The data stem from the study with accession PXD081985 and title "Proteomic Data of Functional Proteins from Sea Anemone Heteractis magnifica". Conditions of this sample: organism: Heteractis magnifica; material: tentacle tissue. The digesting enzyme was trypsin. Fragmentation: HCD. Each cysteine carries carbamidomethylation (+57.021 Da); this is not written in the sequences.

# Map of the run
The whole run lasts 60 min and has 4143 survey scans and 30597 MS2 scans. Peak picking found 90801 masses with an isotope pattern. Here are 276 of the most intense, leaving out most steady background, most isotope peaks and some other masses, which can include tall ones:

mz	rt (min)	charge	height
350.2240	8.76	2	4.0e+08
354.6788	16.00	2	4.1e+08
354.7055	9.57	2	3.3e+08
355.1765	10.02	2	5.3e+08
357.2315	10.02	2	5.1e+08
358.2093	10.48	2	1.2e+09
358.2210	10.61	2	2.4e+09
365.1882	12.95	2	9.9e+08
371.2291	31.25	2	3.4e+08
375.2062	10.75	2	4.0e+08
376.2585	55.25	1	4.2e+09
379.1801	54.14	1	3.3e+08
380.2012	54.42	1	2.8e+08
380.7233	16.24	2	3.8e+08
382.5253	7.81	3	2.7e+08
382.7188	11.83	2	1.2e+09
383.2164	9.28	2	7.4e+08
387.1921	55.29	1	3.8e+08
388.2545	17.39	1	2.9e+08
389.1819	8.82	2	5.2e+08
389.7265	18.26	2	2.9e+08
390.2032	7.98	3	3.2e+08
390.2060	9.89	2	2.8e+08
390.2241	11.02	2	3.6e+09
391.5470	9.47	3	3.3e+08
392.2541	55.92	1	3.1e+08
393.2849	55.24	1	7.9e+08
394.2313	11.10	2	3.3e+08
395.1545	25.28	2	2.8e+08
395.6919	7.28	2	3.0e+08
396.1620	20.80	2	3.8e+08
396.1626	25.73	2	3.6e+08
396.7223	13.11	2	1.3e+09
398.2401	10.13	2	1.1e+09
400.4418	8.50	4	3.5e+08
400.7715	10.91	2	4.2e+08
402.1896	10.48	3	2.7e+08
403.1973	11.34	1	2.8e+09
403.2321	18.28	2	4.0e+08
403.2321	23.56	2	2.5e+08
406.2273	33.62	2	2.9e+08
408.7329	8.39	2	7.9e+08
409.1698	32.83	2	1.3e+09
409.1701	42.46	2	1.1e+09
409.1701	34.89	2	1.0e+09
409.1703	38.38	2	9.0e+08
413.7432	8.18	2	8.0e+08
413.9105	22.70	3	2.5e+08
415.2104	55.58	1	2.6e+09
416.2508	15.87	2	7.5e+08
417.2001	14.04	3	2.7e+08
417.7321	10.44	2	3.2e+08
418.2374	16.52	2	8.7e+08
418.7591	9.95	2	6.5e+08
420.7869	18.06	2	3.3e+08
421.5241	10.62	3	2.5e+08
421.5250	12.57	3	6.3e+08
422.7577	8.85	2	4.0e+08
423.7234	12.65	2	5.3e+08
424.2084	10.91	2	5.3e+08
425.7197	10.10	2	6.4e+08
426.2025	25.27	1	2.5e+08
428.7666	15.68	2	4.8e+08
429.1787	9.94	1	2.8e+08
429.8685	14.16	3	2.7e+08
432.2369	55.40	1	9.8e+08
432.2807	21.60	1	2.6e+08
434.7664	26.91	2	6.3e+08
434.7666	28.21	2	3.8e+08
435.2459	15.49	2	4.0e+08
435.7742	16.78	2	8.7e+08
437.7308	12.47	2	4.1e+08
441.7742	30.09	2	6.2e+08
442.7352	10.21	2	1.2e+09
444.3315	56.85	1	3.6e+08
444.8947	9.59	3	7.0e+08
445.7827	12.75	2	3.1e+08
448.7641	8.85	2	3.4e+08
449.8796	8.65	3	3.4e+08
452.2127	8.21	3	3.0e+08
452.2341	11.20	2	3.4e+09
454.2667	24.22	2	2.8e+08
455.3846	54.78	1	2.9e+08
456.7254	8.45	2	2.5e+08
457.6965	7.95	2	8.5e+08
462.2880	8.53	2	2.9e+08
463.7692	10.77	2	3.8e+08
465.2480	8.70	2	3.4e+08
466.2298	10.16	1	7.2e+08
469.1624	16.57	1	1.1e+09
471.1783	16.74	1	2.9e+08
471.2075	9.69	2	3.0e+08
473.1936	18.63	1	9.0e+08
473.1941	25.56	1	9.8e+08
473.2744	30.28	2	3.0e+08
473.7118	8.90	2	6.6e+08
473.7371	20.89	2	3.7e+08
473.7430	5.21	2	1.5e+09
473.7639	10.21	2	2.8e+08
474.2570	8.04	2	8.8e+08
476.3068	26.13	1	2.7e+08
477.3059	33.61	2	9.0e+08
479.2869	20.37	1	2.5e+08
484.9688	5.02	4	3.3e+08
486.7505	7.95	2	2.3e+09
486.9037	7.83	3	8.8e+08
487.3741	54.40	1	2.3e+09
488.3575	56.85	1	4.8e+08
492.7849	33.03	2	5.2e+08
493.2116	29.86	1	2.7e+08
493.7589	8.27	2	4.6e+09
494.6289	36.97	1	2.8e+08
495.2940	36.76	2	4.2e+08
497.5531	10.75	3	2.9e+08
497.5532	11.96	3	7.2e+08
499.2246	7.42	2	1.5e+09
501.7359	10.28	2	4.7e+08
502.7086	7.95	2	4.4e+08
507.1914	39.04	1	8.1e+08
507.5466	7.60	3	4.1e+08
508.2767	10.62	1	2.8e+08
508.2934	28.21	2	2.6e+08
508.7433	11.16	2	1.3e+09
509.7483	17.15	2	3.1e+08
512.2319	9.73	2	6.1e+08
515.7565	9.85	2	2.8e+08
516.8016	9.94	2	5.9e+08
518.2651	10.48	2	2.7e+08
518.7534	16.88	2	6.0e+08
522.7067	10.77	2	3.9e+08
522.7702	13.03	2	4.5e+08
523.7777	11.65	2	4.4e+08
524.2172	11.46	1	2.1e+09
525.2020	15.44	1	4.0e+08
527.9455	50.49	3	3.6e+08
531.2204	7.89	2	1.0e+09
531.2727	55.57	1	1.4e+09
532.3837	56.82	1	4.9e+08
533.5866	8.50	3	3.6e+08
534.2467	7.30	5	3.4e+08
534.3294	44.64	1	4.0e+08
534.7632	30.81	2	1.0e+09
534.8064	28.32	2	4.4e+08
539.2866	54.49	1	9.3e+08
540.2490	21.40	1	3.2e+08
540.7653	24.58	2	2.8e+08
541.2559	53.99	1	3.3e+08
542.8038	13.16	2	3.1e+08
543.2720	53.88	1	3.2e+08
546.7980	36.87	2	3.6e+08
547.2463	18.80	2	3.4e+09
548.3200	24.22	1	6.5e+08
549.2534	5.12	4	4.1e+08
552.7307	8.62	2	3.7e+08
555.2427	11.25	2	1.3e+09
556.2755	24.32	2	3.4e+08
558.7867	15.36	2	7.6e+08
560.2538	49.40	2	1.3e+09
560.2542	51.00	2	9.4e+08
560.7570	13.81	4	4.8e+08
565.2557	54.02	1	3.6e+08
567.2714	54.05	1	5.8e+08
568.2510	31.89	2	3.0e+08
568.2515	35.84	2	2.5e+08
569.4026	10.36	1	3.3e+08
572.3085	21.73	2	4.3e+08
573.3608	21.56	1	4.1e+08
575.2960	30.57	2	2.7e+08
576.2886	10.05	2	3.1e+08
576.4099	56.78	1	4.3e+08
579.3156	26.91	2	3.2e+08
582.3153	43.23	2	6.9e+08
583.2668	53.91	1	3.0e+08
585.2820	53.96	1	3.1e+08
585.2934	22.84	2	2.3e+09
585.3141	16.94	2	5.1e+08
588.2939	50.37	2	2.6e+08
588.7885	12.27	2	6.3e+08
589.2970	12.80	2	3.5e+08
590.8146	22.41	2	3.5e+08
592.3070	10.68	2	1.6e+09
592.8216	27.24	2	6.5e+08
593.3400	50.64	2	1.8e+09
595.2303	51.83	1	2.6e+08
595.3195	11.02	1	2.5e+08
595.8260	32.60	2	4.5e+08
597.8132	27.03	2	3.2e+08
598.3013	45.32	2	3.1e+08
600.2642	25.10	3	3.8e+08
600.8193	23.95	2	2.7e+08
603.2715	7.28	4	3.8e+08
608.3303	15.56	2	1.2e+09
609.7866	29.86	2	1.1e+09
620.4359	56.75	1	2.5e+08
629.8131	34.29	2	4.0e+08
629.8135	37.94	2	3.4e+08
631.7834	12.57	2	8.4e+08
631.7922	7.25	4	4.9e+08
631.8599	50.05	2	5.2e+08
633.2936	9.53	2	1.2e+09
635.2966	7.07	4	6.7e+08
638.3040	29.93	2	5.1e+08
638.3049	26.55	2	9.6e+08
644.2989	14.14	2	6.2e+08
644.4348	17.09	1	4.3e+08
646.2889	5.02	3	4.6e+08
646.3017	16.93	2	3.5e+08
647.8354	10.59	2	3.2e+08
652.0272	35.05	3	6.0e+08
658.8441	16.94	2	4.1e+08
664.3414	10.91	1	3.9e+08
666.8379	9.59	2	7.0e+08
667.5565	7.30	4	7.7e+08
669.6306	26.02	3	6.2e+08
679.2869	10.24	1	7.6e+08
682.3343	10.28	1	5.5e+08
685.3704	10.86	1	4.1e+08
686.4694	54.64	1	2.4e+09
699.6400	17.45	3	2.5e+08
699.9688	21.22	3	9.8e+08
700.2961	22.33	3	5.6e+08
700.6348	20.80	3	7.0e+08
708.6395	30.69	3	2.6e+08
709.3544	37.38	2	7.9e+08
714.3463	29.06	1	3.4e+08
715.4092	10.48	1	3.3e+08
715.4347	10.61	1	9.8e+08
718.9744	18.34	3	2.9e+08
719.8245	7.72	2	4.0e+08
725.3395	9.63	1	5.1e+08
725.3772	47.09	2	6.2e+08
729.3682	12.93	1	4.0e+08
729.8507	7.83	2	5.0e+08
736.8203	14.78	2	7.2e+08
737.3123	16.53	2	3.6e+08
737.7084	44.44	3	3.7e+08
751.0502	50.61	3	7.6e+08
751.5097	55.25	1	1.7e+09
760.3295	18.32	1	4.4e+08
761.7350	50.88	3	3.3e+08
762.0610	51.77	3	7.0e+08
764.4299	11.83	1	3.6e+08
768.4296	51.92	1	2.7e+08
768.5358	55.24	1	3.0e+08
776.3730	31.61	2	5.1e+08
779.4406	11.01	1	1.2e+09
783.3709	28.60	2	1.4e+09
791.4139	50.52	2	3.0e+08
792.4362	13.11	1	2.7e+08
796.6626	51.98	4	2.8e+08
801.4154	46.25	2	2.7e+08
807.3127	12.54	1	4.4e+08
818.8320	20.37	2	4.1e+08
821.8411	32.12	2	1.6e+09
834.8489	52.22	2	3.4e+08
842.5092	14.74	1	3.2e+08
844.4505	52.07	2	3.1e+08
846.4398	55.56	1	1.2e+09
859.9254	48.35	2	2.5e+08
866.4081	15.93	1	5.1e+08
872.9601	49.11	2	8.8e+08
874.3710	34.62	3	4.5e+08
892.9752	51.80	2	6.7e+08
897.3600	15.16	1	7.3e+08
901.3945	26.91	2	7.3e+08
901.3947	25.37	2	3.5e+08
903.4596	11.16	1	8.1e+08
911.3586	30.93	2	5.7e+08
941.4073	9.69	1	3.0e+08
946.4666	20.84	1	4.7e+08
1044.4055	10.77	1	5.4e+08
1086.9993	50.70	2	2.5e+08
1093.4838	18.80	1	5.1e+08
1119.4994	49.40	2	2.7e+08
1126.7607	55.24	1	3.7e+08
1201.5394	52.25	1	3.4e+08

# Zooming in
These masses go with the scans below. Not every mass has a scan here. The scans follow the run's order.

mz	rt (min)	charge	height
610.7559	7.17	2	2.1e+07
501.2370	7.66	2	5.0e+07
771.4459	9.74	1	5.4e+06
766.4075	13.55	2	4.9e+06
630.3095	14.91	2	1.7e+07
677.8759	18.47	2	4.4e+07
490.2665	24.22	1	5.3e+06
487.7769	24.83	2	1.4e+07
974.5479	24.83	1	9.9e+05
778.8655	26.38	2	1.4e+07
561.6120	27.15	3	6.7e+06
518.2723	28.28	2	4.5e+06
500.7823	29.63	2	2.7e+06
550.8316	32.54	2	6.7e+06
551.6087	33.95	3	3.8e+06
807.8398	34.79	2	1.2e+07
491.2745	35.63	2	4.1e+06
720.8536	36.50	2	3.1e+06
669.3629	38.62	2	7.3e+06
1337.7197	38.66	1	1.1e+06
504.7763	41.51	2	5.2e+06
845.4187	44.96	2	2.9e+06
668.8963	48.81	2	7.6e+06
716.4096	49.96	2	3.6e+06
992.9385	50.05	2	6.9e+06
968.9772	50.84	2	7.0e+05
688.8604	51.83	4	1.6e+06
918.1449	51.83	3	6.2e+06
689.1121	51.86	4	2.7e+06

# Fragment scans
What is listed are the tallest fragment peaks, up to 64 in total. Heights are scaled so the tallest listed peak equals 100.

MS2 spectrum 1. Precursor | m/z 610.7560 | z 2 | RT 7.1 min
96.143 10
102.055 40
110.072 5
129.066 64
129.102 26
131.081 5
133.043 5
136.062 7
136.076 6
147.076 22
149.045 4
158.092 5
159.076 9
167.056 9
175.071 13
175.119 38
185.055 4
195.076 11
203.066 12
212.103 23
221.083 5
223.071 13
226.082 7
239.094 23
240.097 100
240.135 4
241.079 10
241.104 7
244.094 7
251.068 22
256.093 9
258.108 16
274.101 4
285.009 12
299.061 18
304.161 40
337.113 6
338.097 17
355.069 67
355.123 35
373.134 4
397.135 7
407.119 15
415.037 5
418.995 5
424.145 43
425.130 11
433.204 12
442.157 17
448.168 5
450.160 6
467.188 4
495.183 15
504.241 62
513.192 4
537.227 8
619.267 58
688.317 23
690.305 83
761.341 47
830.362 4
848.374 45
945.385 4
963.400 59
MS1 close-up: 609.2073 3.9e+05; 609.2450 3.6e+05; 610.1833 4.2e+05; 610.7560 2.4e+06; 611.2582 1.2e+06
Proposed sequence: EQDSAADAEER (high)
Fragment assignments: 175.119 y1, 304.161 y2, 433.204 y3, 504.241 y4, 619.267 y5, 690.305 y6, 761.341 y7, 848.374 y8, 963.400 y9, 258.108 b2, 373.134 b3, 158.092 y1-NH3, 830.362 y8-H2O, 945.385 y9-H2O, 537.227 y10-H2O^2, 240.097 b2-H2O, 241.079 b2-NH3, 355.123 b3-H2O, 442.157 b4-H2O, 513.192 b5-H2O, 102.055 a1, 131.081 int SA-CO, 159.076 int SA, 175.071 int DS-CO, 185.055 int DS-H2O, 203.066 int DS, 244.094 int QD, 256.093 int DSA-H2O, 274.101 int DSA

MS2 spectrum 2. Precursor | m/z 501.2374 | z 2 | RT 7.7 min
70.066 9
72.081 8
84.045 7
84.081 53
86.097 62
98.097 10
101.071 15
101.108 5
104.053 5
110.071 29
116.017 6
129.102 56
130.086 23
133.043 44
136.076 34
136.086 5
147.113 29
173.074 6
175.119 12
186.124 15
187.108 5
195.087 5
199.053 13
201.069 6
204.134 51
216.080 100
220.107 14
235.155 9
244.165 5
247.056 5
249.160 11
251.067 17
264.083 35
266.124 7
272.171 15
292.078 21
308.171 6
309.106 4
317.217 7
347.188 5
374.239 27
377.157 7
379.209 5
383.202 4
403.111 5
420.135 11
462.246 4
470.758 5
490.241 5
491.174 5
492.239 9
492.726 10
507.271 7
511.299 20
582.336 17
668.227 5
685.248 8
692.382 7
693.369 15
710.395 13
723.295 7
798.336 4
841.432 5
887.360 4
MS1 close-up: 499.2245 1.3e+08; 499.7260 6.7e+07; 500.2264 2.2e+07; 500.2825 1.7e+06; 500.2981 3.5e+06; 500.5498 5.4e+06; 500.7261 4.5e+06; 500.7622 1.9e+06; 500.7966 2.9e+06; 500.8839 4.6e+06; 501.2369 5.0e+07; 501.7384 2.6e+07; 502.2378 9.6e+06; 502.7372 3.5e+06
Proposed sequence: CMQAHGIGK (high)
Fragment assignments: 147.113 y1, 204.134 y2, 317.217 y3, 374.239 y4, 511.299 y5, 582.336 y6, 710.395 y7, 841.432 y8, 292.078 b2, 420.135 b3, 491.174 b4, 685.248 b6, 798.336 b7, 129.102 y1-H2O, 130.086 y1-NH3, 186.124 y2-H2O, 187.108 y2-NH3, 693.369 y7-NH3, 347.188 y7-NH3^2, 403.111 b3-NH3, 668.227 b6-NH3, 133.043 a1, 264.083 a2, 492.726 precursor-NH3^2, 195.087 int HG, 266.124 int AHG, 308.171 int HGI, 379.209 int AHGI, 84.045 immonium Q-NH3, 84.081 immonium K-NH3, 86.097 immonium L/I, 101.071 immonium Q, 101.108 immonium K, 104.053 immonium M, 110.071 immonium H

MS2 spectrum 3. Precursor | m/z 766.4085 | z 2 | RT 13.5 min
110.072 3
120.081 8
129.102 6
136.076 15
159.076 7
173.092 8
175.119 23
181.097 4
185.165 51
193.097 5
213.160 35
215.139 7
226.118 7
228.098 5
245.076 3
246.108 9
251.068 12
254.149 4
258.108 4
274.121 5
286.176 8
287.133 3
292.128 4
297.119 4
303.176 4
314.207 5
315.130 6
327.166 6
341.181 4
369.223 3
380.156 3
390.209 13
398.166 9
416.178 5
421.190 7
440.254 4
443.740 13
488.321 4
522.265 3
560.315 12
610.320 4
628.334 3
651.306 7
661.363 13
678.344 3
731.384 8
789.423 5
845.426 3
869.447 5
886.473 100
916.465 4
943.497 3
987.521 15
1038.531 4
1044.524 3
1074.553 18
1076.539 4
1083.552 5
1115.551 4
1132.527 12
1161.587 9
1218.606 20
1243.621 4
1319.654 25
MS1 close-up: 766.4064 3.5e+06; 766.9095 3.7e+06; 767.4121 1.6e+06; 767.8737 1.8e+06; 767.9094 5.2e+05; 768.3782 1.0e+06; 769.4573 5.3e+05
Proposed sequence: VLTGSSTPQTGLSQR (high)
Fragment assignments: 175.119 y1, 303.176 y2, 390.209 y3, 560.315 y5, 661.363 y6, 789.423 y7, 886.473 y8, 443.740 y8^2, 987.521 y9, 1074.553 y10, 1161.587 y11, 1218.606 y12, 1319.654 y13, 213.160 b2, 314.207 b3, 869.447 y8-NH3, 440.254 b5-H2O, 628.334 b7-H2O, 185.165 a2, 159.076 int TG, 215.139 int LT, 226.118 int PQ, 228.098 int TGS-H2O, 246.108 int TGS, 287.133 int QTG, 327.166 int TPQ

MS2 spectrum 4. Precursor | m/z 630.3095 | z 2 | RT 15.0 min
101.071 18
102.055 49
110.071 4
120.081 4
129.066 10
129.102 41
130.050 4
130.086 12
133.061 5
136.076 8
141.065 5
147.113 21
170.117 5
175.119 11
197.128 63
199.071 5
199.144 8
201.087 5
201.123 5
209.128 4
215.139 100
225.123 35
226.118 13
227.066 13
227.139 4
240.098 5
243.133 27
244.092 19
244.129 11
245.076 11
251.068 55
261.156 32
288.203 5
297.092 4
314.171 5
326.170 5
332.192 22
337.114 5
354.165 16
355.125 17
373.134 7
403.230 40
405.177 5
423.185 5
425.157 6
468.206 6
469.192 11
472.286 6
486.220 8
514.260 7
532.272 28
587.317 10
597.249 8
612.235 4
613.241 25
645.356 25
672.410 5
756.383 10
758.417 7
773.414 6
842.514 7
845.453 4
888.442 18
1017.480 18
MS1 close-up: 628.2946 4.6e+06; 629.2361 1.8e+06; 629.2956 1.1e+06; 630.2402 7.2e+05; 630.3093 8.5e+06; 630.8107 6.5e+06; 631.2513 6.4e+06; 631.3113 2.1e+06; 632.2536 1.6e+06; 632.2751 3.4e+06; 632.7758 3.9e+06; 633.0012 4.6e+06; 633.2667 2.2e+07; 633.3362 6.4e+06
Proposed sequence: none found

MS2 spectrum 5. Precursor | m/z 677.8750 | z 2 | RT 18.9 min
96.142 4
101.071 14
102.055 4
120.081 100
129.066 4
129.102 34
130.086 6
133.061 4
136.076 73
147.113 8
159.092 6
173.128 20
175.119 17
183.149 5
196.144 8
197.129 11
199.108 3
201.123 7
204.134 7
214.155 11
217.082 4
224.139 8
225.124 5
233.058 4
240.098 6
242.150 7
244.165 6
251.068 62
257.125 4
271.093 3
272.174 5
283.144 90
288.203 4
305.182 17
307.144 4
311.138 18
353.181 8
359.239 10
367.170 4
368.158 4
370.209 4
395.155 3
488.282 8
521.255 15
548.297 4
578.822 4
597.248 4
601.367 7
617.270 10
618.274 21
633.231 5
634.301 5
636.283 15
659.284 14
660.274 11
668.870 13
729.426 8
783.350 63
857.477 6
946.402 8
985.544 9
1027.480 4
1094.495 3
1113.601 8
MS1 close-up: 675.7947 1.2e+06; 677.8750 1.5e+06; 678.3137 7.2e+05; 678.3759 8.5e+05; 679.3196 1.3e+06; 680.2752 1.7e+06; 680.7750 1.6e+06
Proposed sequence: QLQQQQLEALR (high)
Fragment assignments: 175.119 y1, 288.203 y2, 359.239 y3, 488.282 y4, 601.367 y5, 729.426 y6, 857.477 y7, 985.544 y8, 1113.601 y9, 242.150 b2, 370.209 b3, 548.297 y9-H2O^2, 224.139 b2-H2O, 225.124 b2-NH3, 353.181 b3-NH3, 101.071 a1, 214.155 a2, 668.870 precursor-H2O^2, 102.055 immonium E

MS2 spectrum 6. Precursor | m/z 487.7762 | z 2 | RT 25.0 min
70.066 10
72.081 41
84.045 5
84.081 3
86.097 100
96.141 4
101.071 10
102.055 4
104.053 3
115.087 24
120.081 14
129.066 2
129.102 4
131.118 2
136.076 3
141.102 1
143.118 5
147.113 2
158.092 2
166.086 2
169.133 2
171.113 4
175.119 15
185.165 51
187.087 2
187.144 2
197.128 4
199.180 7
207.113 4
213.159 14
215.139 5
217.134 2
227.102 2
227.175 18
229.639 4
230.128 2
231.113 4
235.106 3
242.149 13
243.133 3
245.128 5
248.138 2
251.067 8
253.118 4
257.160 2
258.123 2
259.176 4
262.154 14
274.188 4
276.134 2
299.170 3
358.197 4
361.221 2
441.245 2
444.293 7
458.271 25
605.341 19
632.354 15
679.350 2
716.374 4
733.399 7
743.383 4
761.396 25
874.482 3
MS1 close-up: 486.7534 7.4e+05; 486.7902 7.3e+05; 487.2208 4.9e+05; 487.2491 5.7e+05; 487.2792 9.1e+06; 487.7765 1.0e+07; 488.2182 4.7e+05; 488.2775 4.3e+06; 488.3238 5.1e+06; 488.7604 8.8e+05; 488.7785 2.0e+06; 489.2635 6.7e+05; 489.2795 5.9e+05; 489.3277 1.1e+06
Proposed sequence: AGLQFPVSR (high)
Fragment assignments: 175.119 y1, 262.154 y2, 361.221 y3, 458.271 y4, 229.639 y4^2, 605.341 y5, 733.399 y6, 129.066 b2, 242.149 b3, 158.092 y1-NH3, 245.128 y2-NH3, 441.245 y4-NH3, 716.374 y6-NH3, 358.197 y6-H2O^2, 101.071 a2, 143.118 int GL-CO, 169.133 int PV-CO, 171.113 int GL, 197.128 int PV, 248.138 int QF-CO, 276.134 int QF, 299.170 int GLQ, 70.066 immonium P, 72.081 immonium V, 84.045 immonium Q-NH3, 86.097 immonium L/I, 120.081 immonium F

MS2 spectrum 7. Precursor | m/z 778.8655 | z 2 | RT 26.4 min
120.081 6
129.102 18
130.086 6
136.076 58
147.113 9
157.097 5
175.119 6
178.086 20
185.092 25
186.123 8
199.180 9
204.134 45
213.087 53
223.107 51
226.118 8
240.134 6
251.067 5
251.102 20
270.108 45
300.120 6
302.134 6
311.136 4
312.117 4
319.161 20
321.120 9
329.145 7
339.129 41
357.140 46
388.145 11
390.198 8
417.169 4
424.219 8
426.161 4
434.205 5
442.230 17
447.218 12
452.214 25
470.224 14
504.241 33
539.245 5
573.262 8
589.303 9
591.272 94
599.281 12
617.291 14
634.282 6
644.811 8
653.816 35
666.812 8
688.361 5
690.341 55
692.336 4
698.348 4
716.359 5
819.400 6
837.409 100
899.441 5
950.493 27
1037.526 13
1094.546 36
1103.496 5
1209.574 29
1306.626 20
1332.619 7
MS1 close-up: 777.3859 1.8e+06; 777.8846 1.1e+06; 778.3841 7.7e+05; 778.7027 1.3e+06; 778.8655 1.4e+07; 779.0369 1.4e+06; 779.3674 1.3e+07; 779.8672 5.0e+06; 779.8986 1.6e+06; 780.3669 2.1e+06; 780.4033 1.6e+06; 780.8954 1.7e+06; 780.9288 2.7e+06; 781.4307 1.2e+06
Proposed sequence: none found

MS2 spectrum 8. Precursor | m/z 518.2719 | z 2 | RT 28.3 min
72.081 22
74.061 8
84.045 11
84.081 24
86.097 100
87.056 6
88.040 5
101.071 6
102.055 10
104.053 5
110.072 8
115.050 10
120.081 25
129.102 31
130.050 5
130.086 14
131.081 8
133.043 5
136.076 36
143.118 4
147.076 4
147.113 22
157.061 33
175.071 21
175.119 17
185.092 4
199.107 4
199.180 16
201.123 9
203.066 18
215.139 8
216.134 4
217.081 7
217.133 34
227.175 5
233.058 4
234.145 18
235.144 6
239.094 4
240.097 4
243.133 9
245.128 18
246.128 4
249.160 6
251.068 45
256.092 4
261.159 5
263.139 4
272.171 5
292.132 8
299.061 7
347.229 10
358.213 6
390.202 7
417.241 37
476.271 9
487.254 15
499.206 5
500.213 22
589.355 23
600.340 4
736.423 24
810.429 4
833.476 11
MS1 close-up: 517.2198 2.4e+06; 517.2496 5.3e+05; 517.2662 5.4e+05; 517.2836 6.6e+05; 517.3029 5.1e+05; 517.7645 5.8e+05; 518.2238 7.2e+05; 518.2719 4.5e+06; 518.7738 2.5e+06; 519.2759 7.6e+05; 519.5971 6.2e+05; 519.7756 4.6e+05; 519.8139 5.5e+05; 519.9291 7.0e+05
Proposed sequence: SDPFLEISK (high)
Fragment assignments: 147.113 y1, 234.145 y2, 347.229 y3, 476.271 y4, 589.355 y5, 736.423 y6, 833.476 y7, 417.241 y7^2, 203.066 b2, 129.102 y1-H2O, 130.086 y1-NH3, 216.134 y2-H2O, 175.071 a2, 358.213 int PFL, 390.202 int FLE, 487.254 int PFLE, 600.340 int PFLEI, 84.045 immonium E-H2O, 84.081 immonium K-NH3, 86.097 immonium L/I, 88.040 immonium D, 102.055 immonium E, 120.081 immonium F

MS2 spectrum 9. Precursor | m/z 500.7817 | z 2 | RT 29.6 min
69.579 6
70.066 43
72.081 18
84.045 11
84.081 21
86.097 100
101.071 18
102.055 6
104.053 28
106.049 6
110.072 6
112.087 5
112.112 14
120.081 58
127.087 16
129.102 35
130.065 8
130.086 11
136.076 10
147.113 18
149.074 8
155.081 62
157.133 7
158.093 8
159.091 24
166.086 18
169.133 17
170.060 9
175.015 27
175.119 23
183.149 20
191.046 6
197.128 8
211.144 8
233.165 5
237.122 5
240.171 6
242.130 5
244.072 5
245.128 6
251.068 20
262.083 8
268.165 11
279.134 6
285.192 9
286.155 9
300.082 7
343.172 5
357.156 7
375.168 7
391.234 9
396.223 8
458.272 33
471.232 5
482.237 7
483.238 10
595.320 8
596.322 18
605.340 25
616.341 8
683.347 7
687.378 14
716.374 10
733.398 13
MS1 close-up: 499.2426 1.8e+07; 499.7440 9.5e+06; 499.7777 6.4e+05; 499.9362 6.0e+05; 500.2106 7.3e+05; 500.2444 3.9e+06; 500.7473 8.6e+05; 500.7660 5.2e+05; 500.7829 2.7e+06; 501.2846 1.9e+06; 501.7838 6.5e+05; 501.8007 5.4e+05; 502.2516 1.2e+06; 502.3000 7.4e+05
Against scan 6, the neutral mass is about 26.01 Da heavier. The peaks in common include that scan's y1, y4, y5 and y6. Moved by the same mass: scan 6's b2 to 155.081, b3 to 268.165.
Proposed sequence: [Delta:H(2)C(2)]-AGLQFPVSR (fairly high)
Fragment assignments: 175.119 y1, 458.272 y4, 605.340 y5, 733.398 y6, 155.081 b2, 268.165 b3, 396.223 b4, 158.093 y1-NH3, 716.374 y6-NH3, 127.087 a2, 240.171 a3, 169.133 int PV-CO, 197.128 int PV, 245.128 int FP, 70.066 immonium P, 72.081 immonium V, 84.045 immonium Q-NH3, 86.097 immonium L/I, 101.071 immonium Q, 112.087 immonium R-NH3, 120.081 immonium F

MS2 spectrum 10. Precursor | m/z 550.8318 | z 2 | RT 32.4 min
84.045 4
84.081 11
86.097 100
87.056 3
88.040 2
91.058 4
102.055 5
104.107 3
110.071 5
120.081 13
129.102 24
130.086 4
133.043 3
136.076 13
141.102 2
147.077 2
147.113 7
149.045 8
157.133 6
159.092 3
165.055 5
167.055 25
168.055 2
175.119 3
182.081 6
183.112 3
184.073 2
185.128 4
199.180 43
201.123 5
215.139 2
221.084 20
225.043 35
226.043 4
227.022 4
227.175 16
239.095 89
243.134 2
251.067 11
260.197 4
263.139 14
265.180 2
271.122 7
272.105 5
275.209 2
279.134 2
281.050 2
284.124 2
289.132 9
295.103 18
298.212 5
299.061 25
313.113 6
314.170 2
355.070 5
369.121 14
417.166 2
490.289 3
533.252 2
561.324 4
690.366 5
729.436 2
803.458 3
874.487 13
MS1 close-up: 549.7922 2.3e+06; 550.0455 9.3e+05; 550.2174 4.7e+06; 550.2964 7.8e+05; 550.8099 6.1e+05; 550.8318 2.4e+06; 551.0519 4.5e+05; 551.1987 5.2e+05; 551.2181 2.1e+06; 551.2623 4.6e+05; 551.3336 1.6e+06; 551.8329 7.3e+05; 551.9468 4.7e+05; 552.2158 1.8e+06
Proposed sequence: LIAIEATELK (high)
Fragment assignments: 147.113 y1, 260.197 y2, 490.289 y4, 561.324 y5, 690.366 y6, 874.487 y8, 227.175 b2, 298.212 b3, 129.102 y1-H2O, 130.086 y1-NH3, 199.180 a2, 314.170 int AIE, 84.045 immonium E-H2O, 84.081 immonium K-NH3, 86.097 immonium L/I, 102.055 immonium E

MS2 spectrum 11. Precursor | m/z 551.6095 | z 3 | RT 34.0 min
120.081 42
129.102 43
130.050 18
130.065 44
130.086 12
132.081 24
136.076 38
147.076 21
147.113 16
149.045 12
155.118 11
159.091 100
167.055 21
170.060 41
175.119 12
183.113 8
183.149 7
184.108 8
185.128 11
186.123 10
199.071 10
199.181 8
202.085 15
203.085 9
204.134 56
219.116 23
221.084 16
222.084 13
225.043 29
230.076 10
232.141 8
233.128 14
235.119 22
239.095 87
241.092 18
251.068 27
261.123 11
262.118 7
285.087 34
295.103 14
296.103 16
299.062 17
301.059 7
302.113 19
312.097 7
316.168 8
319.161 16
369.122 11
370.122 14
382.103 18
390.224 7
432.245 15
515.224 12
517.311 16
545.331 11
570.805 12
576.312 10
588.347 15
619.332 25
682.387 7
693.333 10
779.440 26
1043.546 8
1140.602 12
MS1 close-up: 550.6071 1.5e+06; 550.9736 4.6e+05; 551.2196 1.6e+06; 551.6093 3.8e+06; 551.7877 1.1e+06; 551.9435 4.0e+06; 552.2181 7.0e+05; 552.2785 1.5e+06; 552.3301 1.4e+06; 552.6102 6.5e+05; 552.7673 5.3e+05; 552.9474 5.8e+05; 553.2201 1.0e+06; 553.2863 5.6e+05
Proposed sequence: WDNPPYTPHIIDGK (high)
Fragment assignments: 147.113 y1, 204.134 y2, 319.161 y3, 432.245 y4, 545.331 y5, 682.387 y6, 779.440 y7, 390.224 y7^2, 1043.546 y9, 1140.602 y10, 570.805 y10^2, 619.332 y11^2, 302.113 b2, 129.102 y1-H2O, 130.086 y1-NH3, 186.123 y2-H2O, 576.312 int PHIID, 693.333 int PPYTPH, 136.076 immonium Y, 159.091 immonium W

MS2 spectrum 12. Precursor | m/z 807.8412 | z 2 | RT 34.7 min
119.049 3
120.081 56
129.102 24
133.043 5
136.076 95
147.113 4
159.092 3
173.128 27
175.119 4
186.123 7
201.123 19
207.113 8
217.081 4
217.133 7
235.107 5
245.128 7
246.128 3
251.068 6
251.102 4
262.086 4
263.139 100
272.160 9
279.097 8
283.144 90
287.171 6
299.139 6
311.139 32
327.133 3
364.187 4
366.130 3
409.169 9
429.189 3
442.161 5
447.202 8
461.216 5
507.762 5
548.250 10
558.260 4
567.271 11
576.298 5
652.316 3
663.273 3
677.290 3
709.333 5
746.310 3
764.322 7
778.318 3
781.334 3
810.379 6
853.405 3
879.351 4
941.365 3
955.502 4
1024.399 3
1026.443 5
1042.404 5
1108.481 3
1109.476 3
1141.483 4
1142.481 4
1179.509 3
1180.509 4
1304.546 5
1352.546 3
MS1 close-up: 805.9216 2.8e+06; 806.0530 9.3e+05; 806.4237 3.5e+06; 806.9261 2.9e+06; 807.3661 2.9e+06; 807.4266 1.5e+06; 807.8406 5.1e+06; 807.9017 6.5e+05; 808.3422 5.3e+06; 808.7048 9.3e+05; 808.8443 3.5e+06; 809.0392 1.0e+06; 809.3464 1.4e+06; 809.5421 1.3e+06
Proposed sequence: FYYDSETGKCTPF (high)
Fragment assignments: 263.139 y2, 364.187 y3, 652.316 y5, 709.333 y6, 810.379 y7, 1141.483 y10, 1304.546 y11, 311.139 b2, 1352.546 b11, 245.128 y2-H2O, 283.144 a2, 186.123 int GK, 217.081 int SE, 251.102 int YD-CO, 262.086 int CT, 279.097 int YD, 287.171 int TGK, 299.139 int YY-CO, 327.133 int YY, 366.130 int YDS, 442.161 int YYD, 447.202 int TGKC, 120.081 immonium F, 133.043 immonium C(cam), 136.076 immonium Y, 1142.481 y10 M+1

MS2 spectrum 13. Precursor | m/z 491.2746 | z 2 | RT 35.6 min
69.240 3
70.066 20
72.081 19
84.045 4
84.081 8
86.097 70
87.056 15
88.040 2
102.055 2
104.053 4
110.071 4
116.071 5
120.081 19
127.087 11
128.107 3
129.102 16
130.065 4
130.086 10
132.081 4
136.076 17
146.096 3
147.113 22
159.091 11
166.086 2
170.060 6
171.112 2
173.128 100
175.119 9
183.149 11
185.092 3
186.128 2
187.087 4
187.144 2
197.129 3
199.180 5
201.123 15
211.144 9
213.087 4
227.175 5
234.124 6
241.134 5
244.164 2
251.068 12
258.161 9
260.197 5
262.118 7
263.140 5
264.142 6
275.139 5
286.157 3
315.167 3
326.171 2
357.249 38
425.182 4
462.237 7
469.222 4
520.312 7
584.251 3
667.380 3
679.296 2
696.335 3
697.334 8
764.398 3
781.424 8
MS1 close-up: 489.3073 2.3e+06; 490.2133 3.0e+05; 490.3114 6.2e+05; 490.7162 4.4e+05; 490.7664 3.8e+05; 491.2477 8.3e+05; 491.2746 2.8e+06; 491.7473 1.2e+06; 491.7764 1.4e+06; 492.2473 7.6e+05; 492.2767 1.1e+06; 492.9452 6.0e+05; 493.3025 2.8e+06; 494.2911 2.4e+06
Proposed sequence: SLNFYPLK (high)
Fragment assignments: 147.113 y1, 260.197 y2, 357.249 y3, 520.312 y4, 667.380 y5, 781.424 y6, 201.123 b2, 315.167 b3, 462.237 b4, 129.102 y1-H2O, 130.086 y1-NH3, 764.398 y6-NH3, 173.128 a2, 183.149 int PL-CO, 211.144 int PL, 234.124 int NF-CO, 262.118 int NF, 425.182 int NFY, 70.066 immonium P, 84.081 immonium K-NH3, 86.097 immonium L/I, 87.056 immonium N, 120.081 immonium F, 136.076 immonium Y

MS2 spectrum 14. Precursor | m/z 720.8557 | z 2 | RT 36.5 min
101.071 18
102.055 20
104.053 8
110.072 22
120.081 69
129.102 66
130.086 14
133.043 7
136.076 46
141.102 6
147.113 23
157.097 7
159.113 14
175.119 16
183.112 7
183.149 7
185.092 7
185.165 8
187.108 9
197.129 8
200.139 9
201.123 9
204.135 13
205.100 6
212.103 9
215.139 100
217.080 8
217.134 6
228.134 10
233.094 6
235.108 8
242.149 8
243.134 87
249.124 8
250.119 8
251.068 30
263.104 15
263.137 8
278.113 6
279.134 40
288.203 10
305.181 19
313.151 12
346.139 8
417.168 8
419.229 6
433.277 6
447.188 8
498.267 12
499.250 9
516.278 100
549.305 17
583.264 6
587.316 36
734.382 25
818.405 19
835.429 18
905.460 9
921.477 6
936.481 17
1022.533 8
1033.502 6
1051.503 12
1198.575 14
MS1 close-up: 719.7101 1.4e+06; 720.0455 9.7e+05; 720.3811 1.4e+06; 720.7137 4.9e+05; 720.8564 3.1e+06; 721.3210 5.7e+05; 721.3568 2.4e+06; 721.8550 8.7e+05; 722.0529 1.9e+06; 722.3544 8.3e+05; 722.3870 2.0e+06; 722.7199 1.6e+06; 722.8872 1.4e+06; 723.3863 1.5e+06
Proposed sequence: LEFDTTFAPNTGK (high)
Fragment assignments: 147.113 y1, 204.135 y2, 305.181 y3, 419.229 y4, 516.278 y5, 587.316 y6, 734.382 y7, 835.429 y8, 936.481 y9, 1051.503 y10, 1198.575 y11, 243.134 b2, 129.102 y1-H2O, 130.086 y1-NH3, 187.108 y2-NH3, 498.267 y5-H2O, 499.250 y5-NH3, 818.405 y8-NH3, 1033.502 y10-H2O, 215.139 a2, 212.103 int PN, 217.080 int DT, 235.108 int FD-CO, 249.124 int TF, 263.104 int FD, 313.151 int PNT, 102.055 immonium E, 120.081 immonium F

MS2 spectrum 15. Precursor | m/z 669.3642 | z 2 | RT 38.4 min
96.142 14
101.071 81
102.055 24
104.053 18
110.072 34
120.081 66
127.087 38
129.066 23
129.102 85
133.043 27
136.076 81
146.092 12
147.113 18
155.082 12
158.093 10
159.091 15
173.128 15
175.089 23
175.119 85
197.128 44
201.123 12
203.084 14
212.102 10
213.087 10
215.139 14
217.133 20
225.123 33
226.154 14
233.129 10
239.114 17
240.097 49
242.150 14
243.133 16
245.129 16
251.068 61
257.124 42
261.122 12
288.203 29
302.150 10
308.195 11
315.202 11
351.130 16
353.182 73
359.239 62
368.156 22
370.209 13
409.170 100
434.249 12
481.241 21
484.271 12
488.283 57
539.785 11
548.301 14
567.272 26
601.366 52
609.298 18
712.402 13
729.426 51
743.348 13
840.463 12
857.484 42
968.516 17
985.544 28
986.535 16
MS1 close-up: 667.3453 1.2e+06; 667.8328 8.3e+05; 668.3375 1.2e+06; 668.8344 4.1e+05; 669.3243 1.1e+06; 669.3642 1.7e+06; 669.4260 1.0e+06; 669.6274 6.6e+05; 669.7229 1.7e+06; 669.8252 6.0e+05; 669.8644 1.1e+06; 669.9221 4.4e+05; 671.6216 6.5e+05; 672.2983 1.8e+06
Compared with scan 5, the neutral mass is about 17.02 Da lighter. The peaks in common include that scan's y1, y2, y3, y4, y5, y6, y7 and y8. Shifted by that mass: scan 5's b2 to 225.123, b3 to 353.182.
Proposed sequence: [Gln->pyro-Glu]-QLQQQQLEALR (high)
Fragment assignments: 175.119 y1, 288.203 y2, 359.239 y3, 488.283 y4, 601.366 y5, 729.426 y6, 857.484 y7, 985.544 y8, 225.123 b2, 353.182 b3, 481.241 b4, 609.298 b5, 158.093 y1-NH3, 712.402 y6-NH3, 840.463 y7-NH3, 968.516 y8-NH3, 484.271 y8-H2O^2, 548.301 y9-H2O^2, 197.128 a2, 370.209 int LQQ, 101.071 immonium Q, 102.055 immonium E

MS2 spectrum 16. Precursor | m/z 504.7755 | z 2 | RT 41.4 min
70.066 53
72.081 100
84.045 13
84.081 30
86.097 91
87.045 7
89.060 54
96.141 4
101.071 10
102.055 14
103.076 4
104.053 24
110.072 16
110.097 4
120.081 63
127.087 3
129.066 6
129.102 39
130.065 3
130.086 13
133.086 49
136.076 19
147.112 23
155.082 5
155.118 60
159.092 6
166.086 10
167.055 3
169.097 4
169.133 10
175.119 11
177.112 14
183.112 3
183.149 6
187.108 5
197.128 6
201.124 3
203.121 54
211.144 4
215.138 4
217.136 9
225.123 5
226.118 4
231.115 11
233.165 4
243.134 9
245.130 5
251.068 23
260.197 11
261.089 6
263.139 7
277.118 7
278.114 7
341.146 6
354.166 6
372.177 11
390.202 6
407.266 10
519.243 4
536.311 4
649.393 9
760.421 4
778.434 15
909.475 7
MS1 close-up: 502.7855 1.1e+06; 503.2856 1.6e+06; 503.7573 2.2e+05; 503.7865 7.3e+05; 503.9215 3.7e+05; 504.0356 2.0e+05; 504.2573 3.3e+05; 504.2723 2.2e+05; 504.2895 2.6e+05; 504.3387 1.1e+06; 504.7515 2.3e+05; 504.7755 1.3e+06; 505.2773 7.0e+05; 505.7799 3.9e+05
Proposed sequence: VMELEFIK (high)
Fragment assignments: 147.112 y1, 260.197 y2, 407.266 y3, 536.311 y4, 649.393 y5, 778.434 y6, 909.475 y7, 231.115 b2, 129.102 y1-H2O, 130.086 y1-NH3, 760.421 y6-H2O, 203.121 a2, 215.138 int EL-CO, 225.123 int EL-H2O, 243.134 int EL, 261.089 int ME, 277.118 int EF, 354.166 int ELE-H2O, 372.177 int ELE, 390.202 int LEF, 519.243 int ELEF, 72.081 immonium V, 84.045 immonium E-H2O, 84.081 immonium K-NH3, 86.097 immonium L/I, 102.055 immonium E, 104.053 immonium M, 120.081 immonium F

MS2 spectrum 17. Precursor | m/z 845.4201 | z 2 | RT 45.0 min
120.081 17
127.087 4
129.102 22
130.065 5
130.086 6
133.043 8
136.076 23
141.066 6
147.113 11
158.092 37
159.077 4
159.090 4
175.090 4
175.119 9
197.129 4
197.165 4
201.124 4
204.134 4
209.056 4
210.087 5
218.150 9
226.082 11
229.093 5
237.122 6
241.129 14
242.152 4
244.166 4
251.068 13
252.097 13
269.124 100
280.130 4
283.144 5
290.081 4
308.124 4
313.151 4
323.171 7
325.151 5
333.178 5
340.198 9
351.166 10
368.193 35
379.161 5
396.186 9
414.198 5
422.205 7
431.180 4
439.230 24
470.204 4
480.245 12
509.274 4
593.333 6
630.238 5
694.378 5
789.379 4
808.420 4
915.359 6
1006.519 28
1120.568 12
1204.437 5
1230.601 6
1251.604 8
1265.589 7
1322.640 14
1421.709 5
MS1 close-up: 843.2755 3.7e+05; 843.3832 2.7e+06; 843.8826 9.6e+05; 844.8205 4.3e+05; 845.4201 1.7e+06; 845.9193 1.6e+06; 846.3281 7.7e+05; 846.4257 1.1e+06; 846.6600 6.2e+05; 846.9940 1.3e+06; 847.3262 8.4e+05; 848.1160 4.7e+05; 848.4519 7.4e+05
Proposed sequence: [Delta:H(2)C(2)]-NQVAMNPTNTIFDAK (fairly high)
Fragment assignments: 147.113 y1, 218.150 y2, 333.178 y3, 480.245 y4, 593.333 y5, 694.378 y6, 808.420 y7, 1006.519 y9, 1120.568 y10, 1251.604 y11, 1322.640 y12, 1421.709 y13, 141.066 b1, 269.124 b2, 368.193 b3, 439.230 b4, 129.102 y1-H2O, 130.086 y1-NH3, 201.124 y2-NH3, 252.097 b2-NH3, 351.166 b3-NH3, 422.205 b4-NH3, 241.129 a2, 340.198 a3, 313.151 int NPT, 414.198 int PTNT, 120.081 immonium F

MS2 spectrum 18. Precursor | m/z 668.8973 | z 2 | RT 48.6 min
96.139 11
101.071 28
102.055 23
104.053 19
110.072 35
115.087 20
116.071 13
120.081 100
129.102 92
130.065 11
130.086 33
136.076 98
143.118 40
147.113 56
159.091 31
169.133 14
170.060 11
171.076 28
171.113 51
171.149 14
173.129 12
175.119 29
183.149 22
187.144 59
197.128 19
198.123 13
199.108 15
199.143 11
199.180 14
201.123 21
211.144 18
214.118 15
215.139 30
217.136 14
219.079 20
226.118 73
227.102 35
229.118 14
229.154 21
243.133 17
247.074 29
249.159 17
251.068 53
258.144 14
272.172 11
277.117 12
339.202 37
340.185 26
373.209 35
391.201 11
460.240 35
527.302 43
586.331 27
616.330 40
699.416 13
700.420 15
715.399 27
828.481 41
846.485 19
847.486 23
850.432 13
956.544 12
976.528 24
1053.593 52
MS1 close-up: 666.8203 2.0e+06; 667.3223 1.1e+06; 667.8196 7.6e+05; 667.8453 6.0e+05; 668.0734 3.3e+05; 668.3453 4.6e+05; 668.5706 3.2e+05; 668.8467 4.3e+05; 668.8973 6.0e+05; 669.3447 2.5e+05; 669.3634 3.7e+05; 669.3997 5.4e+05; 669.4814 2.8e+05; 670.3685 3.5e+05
Proposed sequence: GLLPQLVGVSPEK (high)
Fragment assignments: 147.113 y1, 373.209 y3, 460.240 y4, 616.330 y6, 715.399 y7, 828.481 y8, 956.544 y9, 1053.593 y10, 527.302 y10^2, 171.113 b2, 129.102 y1-H2O, 130.086 y1-NH3, 258.144 y2-H2O, 143.118 a2, 339.202 int LPQ, 101.071 immonium Q, 102.055 immonium E

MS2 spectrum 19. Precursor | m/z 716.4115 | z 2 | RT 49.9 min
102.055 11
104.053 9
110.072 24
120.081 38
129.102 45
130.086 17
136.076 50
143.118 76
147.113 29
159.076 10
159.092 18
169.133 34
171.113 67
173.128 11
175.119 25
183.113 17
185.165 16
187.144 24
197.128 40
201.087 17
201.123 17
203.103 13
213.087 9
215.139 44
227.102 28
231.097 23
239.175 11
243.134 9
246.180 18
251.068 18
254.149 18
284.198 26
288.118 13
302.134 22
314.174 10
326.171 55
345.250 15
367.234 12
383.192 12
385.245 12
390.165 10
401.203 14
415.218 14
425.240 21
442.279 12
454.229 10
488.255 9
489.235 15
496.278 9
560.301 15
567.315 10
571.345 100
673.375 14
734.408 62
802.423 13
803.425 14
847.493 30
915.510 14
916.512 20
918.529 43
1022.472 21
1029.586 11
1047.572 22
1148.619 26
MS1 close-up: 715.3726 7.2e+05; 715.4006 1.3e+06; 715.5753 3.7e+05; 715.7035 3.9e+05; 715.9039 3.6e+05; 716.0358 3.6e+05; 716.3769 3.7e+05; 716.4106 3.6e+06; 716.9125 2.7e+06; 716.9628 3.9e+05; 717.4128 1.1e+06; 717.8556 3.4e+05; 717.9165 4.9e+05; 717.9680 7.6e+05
Proposed sequence: GILTEAIYPEVVK (high)
Fragment assignments: 147.113 y1, 246.180 y2, 345.250 y3, 571.345 y5, 734.408 y6, 847.493 y7, 918.529 y8, 1047.572 y9, 1148.619 y10, 171.113 b2, 284.198 b3, 385.245 b4, 129.102 y1-H2O, 130.086 y1-NH3, 367.234 b4-H2O, 496.278 b5-H2O, 567.315 b6-H2O, 143.118 a2, 187.144 int LT-CO, 197.128 int LT-H2O, 201.087 int EA, 203.103 int TE-CO, 213.087 int TE-H2O, 215.139 int LT, 227.102 int PE, 231.097 int TE, 302.134 int TEA, 314.174 int EAI, 326.171 int PEV, 390.165 int YPE, 415.218 int LTEA, 425.240 int PEVV, 489.235 int YPEV, 102.055 immonium E, 136.076 immonium Y

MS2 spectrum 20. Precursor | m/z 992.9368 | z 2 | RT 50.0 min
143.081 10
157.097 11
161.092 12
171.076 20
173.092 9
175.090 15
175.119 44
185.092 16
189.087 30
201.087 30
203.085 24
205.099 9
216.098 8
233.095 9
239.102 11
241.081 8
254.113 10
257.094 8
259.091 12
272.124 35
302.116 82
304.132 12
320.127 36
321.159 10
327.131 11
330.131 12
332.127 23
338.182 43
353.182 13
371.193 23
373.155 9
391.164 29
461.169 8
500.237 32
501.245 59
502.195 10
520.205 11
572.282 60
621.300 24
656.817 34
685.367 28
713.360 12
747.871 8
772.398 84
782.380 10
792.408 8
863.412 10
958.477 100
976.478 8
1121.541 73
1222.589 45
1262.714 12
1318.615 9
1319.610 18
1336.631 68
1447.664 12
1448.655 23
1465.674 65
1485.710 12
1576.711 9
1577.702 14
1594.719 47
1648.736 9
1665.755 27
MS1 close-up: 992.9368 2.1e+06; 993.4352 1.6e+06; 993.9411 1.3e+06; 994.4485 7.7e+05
Proposed sequence: STMAEENTYWSLAYYR (high)
Fragment assignments: 175.119 y1, 338.182 y2, 501.245 y3, 572.282 y4, 685.367 y5, 772.398 y6, 958.477 y7, 1121.541 y8, 1222.589 y9, 1336.631 y10, 1465.674 y11, 1594.719 y12, 1665.755 y13, 189.087 b2, 320.127 b3, 391.164 b4, 520.205 b5, 321.159 y2-NH3, 1318.615 y10-H2O, 1319.610 y10-NH3, 1447.664 y11-H2O, 1448.655 y11-NH3, 1576.711 y12-H2O, 1577.702 y12-NH3, 1648.736 y13-NH3, 171.076 b2-H2O, 302.116 b3-H2O, 373.155 b4-H2O, 502.195 b5-H2O, 161.092 a2, 173.092 int AE-CO, 175.090 int MA-CO, 201.087 int AE, 203.085 int MA, 205.099 int TM-CO, 216.098 int NT, 233.095 int TM, 241.081 int EE-H2O, 259.091 int EE, 304.132 int TMA, 327.131 int YY, 330.131 int AEE, 332.127 int MAE, 461.169 int MAEE

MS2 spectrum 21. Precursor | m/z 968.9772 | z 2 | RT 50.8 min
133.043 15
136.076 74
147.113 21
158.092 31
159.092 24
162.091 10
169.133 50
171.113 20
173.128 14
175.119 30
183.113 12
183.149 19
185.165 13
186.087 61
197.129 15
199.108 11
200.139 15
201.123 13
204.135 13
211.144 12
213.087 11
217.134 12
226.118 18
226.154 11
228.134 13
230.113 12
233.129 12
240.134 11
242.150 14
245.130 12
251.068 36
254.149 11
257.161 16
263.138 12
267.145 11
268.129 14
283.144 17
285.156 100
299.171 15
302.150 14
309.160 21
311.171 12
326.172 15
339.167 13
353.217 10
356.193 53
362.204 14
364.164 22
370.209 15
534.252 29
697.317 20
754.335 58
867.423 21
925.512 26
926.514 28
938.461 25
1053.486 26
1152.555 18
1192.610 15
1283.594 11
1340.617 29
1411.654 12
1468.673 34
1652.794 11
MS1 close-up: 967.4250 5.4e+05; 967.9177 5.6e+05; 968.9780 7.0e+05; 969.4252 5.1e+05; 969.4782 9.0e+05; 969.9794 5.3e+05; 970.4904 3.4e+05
Proposed sequence: NAVALGAGMVDALGYGDNTK (high)
Fragment assignments: 147.113 y1, 362.204 y3, 534.252 y5, 697.317 y6, 754.335 y7, 867.423 y8, 938.461 y9, 1053.486 y10, 1152.555 y11, 1283.594 y12, 1340.617 y13, 1411.654 y14, 1468.673 y15, 1652.794 y17, 186.087 b2, 285.156 b3, 356.193 b4, 267.145 b3-H2O, 268.129 b3-NH3, 339.167 b4-NH3, 158.092 a2, 257.161 a3, 171.113 int AV, 242.150 int AVA, 299.171 int LGAG, 136.076 immonium Y

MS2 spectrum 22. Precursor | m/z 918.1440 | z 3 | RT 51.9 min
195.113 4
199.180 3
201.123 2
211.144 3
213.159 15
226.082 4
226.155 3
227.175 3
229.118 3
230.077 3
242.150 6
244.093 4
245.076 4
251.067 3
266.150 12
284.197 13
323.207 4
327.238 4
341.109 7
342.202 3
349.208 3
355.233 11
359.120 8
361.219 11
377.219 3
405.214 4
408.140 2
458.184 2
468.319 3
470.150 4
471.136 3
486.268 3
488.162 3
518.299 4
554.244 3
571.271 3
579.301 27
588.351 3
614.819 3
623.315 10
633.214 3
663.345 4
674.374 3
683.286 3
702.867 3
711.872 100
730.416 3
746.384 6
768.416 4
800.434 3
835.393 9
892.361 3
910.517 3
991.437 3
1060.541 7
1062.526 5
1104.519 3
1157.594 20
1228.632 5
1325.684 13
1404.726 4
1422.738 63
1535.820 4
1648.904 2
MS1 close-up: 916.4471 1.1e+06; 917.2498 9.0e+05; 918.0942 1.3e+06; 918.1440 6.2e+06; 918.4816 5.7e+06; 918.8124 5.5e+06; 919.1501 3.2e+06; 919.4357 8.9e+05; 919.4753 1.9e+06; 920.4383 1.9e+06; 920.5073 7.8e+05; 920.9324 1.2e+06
Proposed sequence: LVDNEEYAGIIIPPAPPKPDFDVSR (high)
Fragment assignments: 361.219 y3, 623.315 y5, 835.393 y7, 1060.541 y9, 1157.594 y10, 579.301 y10^2, 1228.632 y11, 614.819 y11^2, 1325.684 y12, 663.345 y12^2, 1422.738 y13, 711.872 y13^2, 1535.820 y14, 768.416 y14^2, 1648.904 y15, 213.159 b2, 571.271 b5, 991.437 b9, 1104.519 b10, 1404.726 y13-H2O, 702.867 y13-H2O^2, 554.244 b5-NH3, 683.286 b6-NH3, 195.113 int PP, 199.180 int II-CO, 211.144 int IP, 226.082 int NE-H2O, 226.155 int PK, 227.175 int II, 230.077 int DN, 242.150 int AGI, 244.093 int NE, 266.150 int PPA, 284.197 int GII, 323.207 int PPK, 341.109 int DNE-H2O, 355.233 int AGII, 359.120 int DNE, 405.214 int YAGI, 488.162 int DNEE, 588.351 int PPAPPK

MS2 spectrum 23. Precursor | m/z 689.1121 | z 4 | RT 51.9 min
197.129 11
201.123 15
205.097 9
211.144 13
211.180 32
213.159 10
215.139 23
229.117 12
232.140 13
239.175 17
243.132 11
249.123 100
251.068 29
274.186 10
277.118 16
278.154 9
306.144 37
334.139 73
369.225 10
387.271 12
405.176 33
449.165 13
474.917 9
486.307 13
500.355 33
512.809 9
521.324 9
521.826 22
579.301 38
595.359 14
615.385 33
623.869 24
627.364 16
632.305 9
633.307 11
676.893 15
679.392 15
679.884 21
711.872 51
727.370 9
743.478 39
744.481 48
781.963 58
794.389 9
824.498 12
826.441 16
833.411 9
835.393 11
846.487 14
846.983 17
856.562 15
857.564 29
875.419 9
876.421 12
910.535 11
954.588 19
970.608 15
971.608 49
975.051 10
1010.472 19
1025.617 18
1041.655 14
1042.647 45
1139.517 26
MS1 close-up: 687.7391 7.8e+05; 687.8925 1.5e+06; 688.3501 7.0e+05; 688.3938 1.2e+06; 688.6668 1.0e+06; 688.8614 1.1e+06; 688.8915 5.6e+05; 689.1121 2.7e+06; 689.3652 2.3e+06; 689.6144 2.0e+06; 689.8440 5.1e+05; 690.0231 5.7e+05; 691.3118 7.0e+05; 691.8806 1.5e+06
Proposed sequence: LVDNEEYAGIIIPPAPPKPDFDVSR at M+1 (very low)
Fragment assignments: 835.393 y7, 579.301 y10^2, 711.872 y13^2, 474.917 y13^3, 213.159 b2

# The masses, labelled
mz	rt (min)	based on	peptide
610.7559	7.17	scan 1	EQDSAADAEER
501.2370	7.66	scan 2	CMQAHGIGK
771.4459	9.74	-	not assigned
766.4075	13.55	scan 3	VLTGSSTPQTGLSQR
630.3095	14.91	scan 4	not assigned
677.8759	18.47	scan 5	QLQQQQLEALR
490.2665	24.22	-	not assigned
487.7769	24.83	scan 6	AGLQFPVSR
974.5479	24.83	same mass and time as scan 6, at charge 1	AGLQFPVSR
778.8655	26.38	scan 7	not assigned
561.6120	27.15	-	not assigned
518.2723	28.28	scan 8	SDPFLEISK
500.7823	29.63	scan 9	[Delta:H(2)C(2)]-AGLQFPVSR
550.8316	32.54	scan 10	LIAIEATELK
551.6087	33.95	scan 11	WDNPPYTPHIIDGK
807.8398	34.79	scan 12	FYYDSETGKCTPF
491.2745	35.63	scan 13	SLNFYPLK
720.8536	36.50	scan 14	LEFDTTFAPNTGK
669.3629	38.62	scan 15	[Gln->pyro-Glu]-QLQQQQLEALR
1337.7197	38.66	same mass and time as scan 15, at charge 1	[Gln->pyro-Glu]-QLQQQQLEALR
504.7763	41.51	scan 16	VMELEFIK
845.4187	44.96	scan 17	[Delta:H(2)C(2)]-NQVAMNPTNTIFDAK
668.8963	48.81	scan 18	GLLPQLVGVSPEK
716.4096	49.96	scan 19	GILTEAIYPEVVK
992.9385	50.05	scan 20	STMAEENTYWSLAYYR
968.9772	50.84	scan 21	NAVALGAGMVDALGYGDNTK
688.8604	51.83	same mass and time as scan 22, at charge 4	LVDNEEYAGIIIPPAPPKPDFDVSR
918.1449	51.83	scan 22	LVDNEEYAGIIIPPAPPKPDFDVSR
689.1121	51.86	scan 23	LVDNEEYAGIIIPPAPPKPDFDVSR at M+1 (only a guess)